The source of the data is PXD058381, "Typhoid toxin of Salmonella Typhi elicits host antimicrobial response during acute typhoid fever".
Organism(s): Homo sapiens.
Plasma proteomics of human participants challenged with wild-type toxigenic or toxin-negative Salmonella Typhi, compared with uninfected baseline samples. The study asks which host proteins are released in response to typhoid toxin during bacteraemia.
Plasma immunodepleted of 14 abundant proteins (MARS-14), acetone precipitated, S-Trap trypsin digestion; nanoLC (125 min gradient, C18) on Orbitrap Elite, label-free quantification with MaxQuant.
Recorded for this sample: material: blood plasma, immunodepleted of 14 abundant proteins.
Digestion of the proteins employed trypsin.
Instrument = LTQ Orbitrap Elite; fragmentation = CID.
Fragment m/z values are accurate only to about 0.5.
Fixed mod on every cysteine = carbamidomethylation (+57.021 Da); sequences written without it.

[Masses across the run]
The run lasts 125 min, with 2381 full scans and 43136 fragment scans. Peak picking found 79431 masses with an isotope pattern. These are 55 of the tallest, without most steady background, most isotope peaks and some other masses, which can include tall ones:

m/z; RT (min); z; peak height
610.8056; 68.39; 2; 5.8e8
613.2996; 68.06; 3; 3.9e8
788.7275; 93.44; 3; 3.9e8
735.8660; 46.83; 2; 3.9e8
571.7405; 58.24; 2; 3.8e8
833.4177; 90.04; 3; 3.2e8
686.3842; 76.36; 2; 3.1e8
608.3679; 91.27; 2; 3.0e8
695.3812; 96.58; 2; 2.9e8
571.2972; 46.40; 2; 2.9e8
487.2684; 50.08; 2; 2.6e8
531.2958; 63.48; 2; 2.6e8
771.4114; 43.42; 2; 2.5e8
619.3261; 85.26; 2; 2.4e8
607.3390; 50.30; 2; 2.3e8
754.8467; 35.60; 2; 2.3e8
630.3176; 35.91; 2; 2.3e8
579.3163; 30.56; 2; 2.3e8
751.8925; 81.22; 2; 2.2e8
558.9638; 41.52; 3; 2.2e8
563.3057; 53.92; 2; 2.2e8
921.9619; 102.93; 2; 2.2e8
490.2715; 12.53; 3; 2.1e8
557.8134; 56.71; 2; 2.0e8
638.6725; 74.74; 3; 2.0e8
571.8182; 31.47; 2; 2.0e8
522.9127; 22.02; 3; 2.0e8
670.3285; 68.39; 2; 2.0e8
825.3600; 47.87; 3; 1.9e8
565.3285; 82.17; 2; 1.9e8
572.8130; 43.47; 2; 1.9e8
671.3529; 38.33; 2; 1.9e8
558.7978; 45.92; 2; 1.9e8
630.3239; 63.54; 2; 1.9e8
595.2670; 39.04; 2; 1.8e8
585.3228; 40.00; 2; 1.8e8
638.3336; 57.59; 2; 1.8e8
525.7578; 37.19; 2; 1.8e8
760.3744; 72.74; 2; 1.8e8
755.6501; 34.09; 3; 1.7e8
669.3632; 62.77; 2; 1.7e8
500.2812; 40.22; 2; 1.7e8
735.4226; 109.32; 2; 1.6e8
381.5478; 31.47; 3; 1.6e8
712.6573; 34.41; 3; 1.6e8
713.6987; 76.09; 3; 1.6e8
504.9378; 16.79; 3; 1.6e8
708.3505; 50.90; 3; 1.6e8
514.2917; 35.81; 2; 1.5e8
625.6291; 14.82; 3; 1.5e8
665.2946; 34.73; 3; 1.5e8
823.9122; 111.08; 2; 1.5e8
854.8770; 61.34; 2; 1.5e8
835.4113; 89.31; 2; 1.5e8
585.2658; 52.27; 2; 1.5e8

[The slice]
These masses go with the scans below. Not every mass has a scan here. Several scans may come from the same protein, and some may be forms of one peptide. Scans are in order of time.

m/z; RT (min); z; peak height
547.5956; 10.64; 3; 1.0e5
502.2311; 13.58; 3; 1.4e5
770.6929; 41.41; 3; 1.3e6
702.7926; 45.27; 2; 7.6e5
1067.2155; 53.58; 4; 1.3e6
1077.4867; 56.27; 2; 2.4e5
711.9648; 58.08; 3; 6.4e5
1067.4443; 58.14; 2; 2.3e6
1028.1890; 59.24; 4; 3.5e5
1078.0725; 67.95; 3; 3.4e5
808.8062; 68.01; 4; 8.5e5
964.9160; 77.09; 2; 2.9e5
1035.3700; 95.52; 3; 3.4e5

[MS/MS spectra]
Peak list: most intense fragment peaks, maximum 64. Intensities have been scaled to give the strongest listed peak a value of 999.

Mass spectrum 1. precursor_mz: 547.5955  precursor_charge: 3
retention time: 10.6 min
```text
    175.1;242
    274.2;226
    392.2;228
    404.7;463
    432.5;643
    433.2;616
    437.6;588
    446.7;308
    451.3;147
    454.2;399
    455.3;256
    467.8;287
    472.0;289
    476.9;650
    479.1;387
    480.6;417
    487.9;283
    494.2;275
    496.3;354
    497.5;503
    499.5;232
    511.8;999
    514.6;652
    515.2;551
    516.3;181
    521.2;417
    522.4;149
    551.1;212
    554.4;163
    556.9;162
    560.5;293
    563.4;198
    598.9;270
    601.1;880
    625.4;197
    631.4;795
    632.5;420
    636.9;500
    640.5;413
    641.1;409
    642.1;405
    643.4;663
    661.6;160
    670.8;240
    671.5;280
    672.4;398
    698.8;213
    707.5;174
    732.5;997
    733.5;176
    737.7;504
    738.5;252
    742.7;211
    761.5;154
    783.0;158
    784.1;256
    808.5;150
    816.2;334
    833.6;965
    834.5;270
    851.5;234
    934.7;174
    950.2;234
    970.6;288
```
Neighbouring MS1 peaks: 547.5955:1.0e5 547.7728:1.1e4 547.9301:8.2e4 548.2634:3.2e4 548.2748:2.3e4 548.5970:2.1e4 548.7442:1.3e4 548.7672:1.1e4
Identified fragments:
mz,ion
175.1,y1+ +R
274.2,y2+ +V
631.4,y5+ +NS[Formyl]Q
732.5,y6+ +T
833.6,y7+ +T
970.6,y8+ +H
707.5,y11++ +PWC
671.5,b5+
808.5,b6+ +H
404.7,b6++
632.5,y5+ isotope
733.5,y6+ isotope
834.5,y7+ isotope
Match: RAPWCHTTNS[Formyl]QVR (80%)

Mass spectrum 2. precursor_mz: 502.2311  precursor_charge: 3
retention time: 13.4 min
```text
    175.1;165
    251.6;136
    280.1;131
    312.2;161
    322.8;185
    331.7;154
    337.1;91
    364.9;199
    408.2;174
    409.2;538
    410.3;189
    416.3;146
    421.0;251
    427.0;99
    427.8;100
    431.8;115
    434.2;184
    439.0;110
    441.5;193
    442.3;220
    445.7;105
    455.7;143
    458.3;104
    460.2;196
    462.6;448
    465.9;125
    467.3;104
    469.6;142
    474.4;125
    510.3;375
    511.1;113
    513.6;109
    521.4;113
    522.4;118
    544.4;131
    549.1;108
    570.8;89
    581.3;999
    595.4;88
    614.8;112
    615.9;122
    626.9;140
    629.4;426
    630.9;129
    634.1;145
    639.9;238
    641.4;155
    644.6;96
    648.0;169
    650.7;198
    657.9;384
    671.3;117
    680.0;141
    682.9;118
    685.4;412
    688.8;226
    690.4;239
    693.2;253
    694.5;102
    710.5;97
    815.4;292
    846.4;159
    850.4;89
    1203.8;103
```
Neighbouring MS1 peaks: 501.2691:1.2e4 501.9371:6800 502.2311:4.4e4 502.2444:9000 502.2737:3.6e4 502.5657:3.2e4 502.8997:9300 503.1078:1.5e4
Identified fragments:
mz,ion
175.1,y1+ +R
312.2,y2+ +H
409.2,y3+ +P
510.3,y4+ +T
641.4,y5+ +M
364.9,y6++ +S
815.4,y7+ +S
408.2,y7++
688.8,y11++
690.4,b5+
549.1,b9++
846.4,b7-H2O+
410.3,y3+ isotope
Match: KCQSWSSMTPHR (99%)

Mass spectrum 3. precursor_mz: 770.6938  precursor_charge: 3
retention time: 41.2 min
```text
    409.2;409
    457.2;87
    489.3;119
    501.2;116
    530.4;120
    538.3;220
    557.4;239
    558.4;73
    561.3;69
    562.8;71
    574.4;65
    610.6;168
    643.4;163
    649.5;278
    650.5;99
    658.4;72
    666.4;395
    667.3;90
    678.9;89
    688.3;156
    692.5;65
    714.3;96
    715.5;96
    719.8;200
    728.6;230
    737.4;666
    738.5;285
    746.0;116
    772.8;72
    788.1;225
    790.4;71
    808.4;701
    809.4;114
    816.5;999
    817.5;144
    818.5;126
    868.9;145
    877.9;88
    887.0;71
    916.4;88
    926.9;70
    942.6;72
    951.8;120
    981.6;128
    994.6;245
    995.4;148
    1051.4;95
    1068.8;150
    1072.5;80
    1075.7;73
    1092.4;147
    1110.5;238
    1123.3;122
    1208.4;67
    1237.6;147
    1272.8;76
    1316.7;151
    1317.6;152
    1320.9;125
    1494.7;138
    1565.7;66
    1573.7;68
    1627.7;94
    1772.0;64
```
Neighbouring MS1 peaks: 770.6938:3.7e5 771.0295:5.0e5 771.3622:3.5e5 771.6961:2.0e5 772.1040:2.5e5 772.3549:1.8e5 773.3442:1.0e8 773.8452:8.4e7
Identified fragments:
mz,ion
409.2,y3+ +PHR
538.3,y4+ +E
666.4,y5+ +Q
737.4,y6+ +A
808.4,y7+ +A
994.6,y8+ +W
1237.6,y10+ +QD
1494.7,y12+ +PC
926.9,y16++
557.4,b5+
658.4,b6+ +T
816.5,b8+ +GT
1316.7,b12+
1573.7,b14+ +WA
887.0,b16++ +AQ
951.8,b17++ +E
1068.8,b19++ +PH
790.4,y7-H2O+
610.6,y10-H2O++
1627.7,b15-NH3+
942.6,b17-H2O++
558.4,b5+ isotope
667.3,y5+ isotope
738.5,y6+ isotope
809.4,y7+ isotope
817.5,b8+ isotope
995.4,y8+ isotope
1317.6,b12+ isotope
Match: [Formyl]-RATTVTGTPCQDWAAQEPHR (75%)

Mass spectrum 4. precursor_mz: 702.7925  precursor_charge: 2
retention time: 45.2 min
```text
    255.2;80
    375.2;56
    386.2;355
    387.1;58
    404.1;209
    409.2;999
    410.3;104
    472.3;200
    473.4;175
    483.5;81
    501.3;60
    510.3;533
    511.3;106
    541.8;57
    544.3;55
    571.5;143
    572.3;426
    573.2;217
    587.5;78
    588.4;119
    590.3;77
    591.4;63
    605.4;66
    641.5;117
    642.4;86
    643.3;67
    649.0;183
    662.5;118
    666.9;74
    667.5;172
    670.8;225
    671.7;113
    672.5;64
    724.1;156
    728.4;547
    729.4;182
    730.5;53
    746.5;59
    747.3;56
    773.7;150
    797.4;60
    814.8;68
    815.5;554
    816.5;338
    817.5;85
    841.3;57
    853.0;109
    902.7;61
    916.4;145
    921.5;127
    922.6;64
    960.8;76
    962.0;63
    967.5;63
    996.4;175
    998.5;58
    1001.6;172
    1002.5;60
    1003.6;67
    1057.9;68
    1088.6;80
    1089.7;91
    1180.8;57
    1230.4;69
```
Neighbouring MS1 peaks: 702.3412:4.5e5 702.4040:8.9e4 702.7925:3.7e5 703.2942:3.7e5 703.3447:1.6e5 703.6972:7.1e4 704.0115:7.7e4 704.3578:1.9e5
Against scan 2, this peptide measures about 100.10 Da lighter. Recurring here: scan 2's y3+, y4+, y5+ and y7+. Shifted by that mass: scan 2's b5+ to 590.3 (b4+ here).
Identified fragments:
mz,ion
409.2,y3+ +PHR
510.3,y4+ +T
641.5,y5+ +M
728.4,y6+ +S
815.5,y7+ +S
1001.6,y8+ +W
501.3,y8++
1088.6,y9+ +S
404.1,b3+ +[Formyl]-CQS
590.3,b4+ +W
996.4,b8+
1230.4,b10+ +PH
797.4,y7-H2O+
386.2,b3-H2O+
572.3,b4-H2O+
410.3,y3+ isotope
511.3,y4+ isotope
729.4,y6+ isotope
816.5,y7+ isotope
1002.5,y8+ isotope
Match: [Formyl]-CQSWSSMTPHR (90%)

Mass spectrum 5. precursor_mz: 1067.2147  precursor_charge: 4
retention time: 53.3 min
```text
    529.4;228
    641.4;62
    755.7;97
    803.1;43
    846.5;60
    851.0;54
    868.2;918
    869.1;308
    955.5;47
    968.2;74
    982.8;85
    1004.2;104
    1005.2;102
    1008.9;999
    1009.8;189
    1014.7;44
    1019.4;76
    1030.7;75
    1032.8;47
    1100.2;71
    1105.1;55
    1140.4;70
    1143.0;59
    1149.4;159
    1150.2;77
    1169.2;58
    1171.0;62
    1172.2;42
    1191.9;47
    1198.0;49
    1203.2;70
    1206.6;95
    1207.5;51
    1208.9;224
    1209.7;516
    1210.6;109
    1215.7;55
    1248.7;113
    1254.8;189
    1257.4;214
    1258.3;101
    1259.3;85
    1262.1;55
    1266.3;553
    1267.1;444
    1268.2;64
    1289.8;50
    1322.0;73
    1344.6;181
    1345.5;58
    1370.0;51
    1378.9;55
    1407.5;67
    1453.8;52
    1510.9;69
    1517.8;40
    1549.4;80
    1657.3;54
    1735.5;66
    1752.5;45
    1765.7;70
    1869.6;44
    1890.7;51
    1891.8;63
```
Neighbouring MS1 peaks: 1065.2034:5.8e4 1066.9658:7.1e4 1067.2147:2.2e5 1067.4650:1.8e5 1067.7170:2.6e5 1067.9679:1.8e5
Identified fragments:
mz,ion
529.4,y4+
846.5,y7+ +TTD
755.7,y12++
868.2,y14++ +PQ
982.8,y16++ +ND
1254.8,y31+++
1344.6,y34+++ +PAT
641.4,b6+
1266.3,b22++
1378.9,b24++ +PQ
1248.7,y31-H2O+++
1208.9,b21++ or y30+++
1257.4,b22-H2O++ or b22-NH3++
Match: FSPATHPSEGLEENYCRNPDNDPQGPWCYTTDPEKR at M+1 (65%) or FSPATHPSEGLEENYCRNPDN[Deamidated]DPQGPWCYTTDPEKR (10%)

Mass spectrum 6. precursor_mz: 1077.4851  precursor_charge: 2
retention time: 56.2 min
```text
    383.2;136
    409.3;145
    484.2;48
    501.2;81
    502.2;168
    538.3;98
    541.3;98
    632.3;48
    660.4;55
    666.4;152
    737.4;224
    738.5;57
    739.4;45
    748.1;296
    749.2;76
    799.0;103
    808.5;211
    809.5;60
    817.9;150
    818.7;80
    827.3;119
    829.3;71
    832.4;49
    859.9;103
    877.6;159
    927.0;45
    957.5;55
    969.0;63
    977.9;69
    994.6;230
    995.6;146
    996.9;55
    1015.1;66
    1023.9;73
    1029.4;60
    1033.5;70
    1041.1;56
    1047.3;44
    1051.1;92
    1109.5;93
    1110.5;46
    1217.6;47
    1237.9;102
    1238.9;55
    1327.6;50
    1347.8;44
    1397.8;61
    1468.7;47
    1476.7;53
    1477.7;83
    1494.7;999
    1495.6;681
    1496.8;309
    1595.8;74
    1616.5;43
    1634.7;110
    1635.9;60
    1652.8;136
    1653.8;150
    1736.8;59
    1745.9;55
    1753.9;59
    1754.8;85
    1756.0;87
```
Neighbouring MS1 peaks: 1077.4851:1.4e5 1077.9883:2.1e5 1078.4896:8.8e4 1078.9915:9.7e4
Identified fragments:
mz,ion
409.3,y3+ +PHR
538.3,y4+ +E
666.4,y5+ +Q
737.4,y6+ +A
808.5,y7+ +A
994.6,y8+ +W
1109.5,y9+ +D
1397.8,y11+ +CQ
1494.7,y12+ +P
748.1,y12++
1595.8,y13+ +T
1652.8,y14+ +G
827.3,y14++
1753.9,y15+ +T
877.6,y15++
927.0,y16++ +V
502.2,b5+
660.4,b7+ +GT
1745.9,b16+
1476.7,y12-H2O+
1477.7,y12-NH3+
1634.7,y14-H2O+
1736.8,y15-NH3+
383.2,b4-H2O+
484.2,b5-H2O+
541.3,b6-H2O+
738.5,y6+ isotope
809.5,y7+ isotope
995.6,y8+ isotope
1110.5,y9+ isotope
1495.6,y12+ isotope
1653.8,y14+ isotope
Match: [Formyl]-ATTVTGTPCQDWAAQEPHR (75%) or AT[Formyl]TVTGTPCQDWAAQEPHR (5%)

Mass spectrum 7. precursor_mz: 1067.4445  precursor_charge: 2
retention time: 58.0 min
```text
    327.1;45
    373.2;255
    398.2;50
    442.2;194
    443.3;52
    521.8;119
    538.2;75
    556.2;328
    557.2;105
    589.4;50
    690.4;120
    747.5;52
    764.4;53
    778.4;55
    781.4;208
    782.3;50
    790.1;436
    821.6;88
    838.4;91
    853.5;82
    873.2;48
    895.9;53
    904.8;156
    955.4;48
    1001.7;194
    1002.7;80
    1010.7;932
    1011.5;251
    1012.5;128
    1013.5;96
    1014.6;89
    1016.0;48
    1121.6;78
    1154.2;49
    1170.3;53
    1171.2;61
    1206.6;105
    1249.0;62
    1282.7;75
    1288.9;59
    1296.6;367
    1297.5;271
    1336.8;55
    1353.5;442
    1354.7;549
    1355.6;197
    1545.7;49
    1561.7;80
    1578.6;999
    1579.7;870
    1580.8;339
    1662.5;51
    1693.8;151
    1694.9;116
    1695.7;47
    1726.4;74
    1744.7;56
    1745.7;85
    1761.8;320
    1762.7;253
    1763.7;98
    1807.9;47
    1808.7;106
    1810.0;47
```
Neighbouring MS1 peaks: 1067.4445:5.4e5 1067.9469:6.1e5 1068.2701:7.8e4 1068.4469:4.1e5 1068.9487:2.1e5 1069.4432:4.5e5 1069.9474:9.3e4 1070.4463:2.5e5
Identified fragments:
mz,ion
373.2,y3+ +PEK
589.4,y5+ +TD
690.4,y6+ +T
853.5,y7+ +Y
1296.6,y10+ +PWC
1353.5,y11+ +G
1578.6,y13+ +PQ
790.1,y13++
1693.8,y14+ +D
1807.9,y15+ +N
904.8,y15++
1010.7,y17++ +PD
327.1,b3+ +NPD
556.2,b5+ +ND
781.4,b7+ +PQ
838.4,b8+ +G
1121.6,b10+ +PW
1545.7,b13+ +CYT
1761.8,b15+ +TD
1561.7,y13-NH3+
1001.7,y17-H2O++
538.2,b5-H2O+
764.4,b7-NH3+
1744.7,b15-NH3+
557.2,b5+ isotope
782.3,b7+ isotope
1297.5,y10+ isotope
1579.7,y13+ isotope
1694.9,y14+ isotope
1762.7,b15+ isotope
Match: NPDNDPQGPWCYTTDPEK (99%)

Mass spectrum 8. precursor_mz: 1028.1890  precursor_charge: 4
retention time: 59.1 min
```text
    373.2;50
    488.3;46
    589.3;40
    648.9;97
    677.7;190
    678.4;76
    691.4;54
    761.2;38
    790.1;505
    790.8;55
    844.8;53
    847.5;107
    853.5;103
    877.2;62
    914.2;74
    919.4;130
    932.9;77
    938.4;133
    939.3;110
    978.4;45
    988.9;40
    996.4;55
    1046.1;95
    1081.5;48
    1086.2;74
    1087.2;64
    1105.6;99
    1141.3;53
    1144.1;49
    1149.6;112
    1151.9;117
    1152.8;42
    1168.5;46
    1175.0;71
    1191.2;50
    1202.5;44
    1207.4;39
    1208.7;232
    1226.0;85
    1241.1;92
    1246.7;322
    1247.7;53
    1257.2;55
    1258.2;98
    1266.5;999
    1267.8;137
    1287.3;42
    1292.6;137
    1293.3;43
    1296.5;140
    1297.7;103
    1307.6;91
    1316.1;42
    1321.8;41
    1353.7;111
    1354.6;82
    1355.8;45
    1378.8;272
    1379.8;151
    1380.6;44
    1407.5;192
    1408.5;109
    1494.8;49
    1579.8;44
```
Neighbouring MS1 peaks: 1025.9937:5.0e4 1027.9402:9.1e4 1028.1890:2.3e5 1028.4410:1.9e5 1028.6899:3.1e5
Identified fragments:
mz,ion
373.2,y3+ +PEK
488.3,y4+ +D
589.3,y5+ +T
853.5,y7+ +YT
1296.5,y10+ +PWC
648.9,y10++
1353.7,y11+ +G
677.7,y11++
790.1,y13++ +PQ
847.5,y14++ +D
1226.0,y20++
1307.6,y21++ +Y
1292.6,y33+++
1046.1,b18++
1151.9,b20++ +PD
1266.5,b22++ +ND
1407.5,b25++ +PQG
1246.7,b32+++
1297.7,y10+ isotope
1354.6,y11+ isotope
Match: FSPATHPSEGLEENYCRN[Deamidated]PDNDPQGPWCYTTDPEK (50%) or FSPATHPSEGLEENYCRNPDNDPQGPWCYTTDPEK at M+1 (20%) or FSPATHPSEGLEENYCR[Deamidated]NPDNDPQGPWCYTTDPEK (10%) or FSPATHPSEGLEENYCRNPDN[Deamidated]DPQGPWCYTTDPEK (10%)

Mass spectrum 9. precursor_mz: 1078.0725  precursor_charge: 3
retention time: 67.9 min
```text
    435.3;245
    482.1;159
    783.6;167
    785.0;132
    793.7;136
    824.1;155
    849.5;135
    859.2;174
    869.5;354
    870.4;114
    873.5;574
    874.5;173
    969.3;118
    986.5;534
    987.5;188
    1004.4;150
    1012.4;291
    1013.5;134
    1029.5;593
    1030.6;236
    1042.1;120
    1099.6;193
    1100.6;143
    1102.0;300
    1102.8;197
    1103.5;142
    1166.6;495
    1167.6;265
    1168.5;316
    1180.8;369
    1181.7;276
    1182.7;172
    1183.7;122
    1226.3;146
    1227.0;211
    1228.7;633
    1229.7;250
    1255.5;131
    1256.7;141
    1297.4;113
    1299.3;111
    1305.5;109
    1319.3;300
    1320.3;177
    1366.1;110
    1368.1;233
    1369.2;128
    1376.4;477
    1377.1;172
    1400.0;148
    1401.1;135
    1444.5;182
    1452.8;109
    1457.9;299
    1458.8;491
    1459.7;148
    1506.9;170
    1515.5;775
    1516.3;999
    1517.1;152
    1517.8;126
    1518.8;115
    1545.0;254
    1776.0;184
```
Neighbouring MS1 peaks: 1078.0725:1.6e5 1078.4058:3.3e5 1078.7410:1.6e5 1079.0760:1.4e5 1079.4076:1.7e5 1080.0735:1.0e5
Identified fragments:
mz,ion
869.5,y8+
1029.5,y9+ +C
1166.6,y10+ +H
1180.8,y19++
435.3,b3+ +RYD
873.5,b6+ +YCD
986.5,b7+ +I
1099.6,b8+ +L
1228.7,b9+ +E
1517.8,b11+ +CE
824.1,b12++ +E
1226.3,b18++
1319.3,b20++ +GE
1376.4,b21++ +N
1457.9,b22++ +Y
1515.5,b23++ +D
785.0,y13-H2O++
849.5,y14-H2O++
870.4,y8+ isotope
874.5,b6+ isotope
987.5,b7+ isotope
1030.6,y9+ isotope
1100.6,b8+ isotope
1167.6,y10+ isotope
1229.7,b9+ isotope
1518.8,b11+ isotope
Match: RYDYCDILECEEECMHCSGENYDGK (99%)

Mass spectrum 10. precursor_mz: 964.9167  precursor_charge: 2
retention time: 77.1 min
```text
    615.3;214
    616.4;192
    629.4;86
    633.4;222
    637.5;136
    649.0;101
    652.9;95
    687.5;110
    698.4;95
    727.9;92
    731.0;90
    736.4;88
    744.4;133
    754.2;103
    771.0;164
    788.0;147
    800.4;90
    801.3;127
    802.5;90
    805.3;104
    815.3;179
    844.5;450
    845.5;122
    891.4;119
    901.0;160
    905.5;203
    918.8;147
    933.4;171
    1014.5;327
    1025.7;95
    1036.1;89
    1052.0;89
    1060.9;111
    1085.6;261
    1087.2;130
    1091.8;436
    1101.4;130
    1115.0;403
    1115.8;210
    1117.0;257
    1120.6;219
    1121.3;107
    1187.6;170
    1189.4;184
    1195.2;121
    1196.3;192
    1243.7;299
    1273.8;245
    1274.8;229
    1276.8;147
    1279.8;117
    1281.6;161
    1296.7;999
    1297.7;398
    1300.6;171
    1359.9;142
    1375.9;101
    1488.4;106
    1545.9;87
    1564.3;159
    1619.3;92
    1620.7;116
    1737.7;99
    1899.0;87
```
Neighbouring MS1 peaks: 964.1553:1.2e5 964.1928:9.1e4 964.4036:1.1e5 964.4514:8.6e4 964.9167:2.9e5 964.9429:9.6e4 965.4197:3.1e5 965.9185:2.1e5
Identified fragments: no assignments
Match: no reliable match

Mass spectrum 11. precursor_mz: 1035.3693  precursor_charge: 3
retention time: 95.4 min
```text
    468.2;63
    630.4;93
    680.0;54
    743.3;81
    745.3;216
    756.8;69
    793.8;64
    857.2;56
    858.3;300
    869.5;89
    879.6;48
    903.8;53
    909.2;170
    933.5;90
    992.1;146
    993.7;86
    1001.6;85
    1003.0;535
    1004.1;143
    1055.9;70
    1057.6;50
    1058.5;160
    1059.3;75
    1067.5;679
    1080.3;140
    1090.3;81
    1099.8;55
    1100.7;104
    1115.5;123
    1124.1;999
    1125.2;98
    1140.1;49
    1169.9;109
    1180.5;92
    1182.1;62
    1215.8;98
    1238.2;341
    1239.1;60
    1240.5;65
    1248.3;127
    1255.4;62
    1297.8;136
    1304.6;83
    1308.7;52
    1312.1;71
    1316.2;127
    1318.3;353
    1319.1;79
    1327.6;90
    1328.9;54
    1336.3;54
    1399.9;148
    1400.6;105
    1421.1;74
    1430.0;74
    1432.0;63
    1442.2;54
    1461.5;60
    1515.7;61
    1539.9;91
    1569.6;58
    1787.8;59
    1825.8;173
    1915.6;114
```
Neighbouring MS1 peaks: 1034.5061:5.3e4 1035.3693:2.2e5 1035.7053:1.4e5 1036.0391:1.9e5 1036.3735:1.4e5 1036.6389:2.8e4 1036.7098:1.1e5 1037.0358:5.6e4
Relative to scan 9, the neutral mass is about 128.11 Da lighter. Recurring here: scan 9's y8+ and y19++. Moved by the same mass, divided by the ion's charge: that scan's b6+ to 745.3 (b5+ here), b9+ to 1100.7 (b8+ here), b20++ to 1255.4 (b19++ here), b21++ to 1312.1 (b20++ here).
Identified fragments:
mz,ion
869.5,y8+
1297.8,y11+ +MHC
1003.0,y16++
1067.5,y17++ +E
1124.1,y18++ +L
1180.5,y19++ +I
1238.2,y20++ +D
1318.3,y21++ +C
1399.9,y22++ +Y
933.5,y22+++
630.4,b4+
745.3,b5+ +D
1100.7,b8+ +ILE
1255.4,b19++
1312.1,b20++ +N
1569.6,y13-NH3+
1058.5,y17-H2O++
1442.2,b22-H2O++
858.3,b6+ or y14++
Match: [Formyl]-YDYCDILECEEECMHCSGENYDGK (85%)

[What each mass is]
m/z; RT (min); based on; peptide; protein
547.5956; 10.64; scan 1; RAPWCHTTNS[Formyl]QVR (uncertain); PLG, if the peptide is right
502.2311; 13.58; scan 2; KCQSWSSMTPHR; PLG
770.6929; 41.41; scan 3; [Formyl]-RATTVTGTPCQDWAAQEPHR (uncertain); PLG, if the peptide is right
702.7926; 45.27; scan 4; [Formyl]-CQSWSSMTPHR; PLG (or a close relative)
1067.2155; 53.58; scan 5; FSPATHPSEGLEENYCRNPDNDPQGPWCYTTDPEKR at M+1 (uncertain); PLG, if the peptide is right
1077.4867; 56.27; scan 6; [Formyl]-ATTVTGTPCQDWAAQEPHR (uncertain); PLG, if the peptide is right
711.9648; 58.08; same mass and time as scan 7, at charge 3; NPDNDPQGPWCYTTDPEK; PLG
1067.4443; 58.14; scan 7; NPDNDPQGPWCYTTDPEK; PLG
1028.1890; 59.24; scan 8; FSPATHPSEGLEENYCRN[Deamidated]PDNDPQGPWCYTTDPEK (modification uncertain); PLG
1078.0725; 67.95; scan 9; RYDYCDILECEEECMHCSGENYDGK; PLG
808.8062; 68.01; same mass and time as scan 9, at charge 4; RYDYCDILECEEECMHCSGENYDGK; PLG
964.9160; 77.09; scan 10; not assigned; -
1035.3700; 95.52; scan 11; [Formyl]-YDYCDILECEEECMHCSGENYDGK; PLG

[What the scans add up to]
- Scans 2, 4, 7, 8, 9 and 11: 6 peptides of Plasminogen (PLG, P00747). These scans cover residues 137-196 and 397-408 of its 810 residues. 1 of the peptides could also come from a close relative. Scans 1, 3, 5 and 6 may belong here too.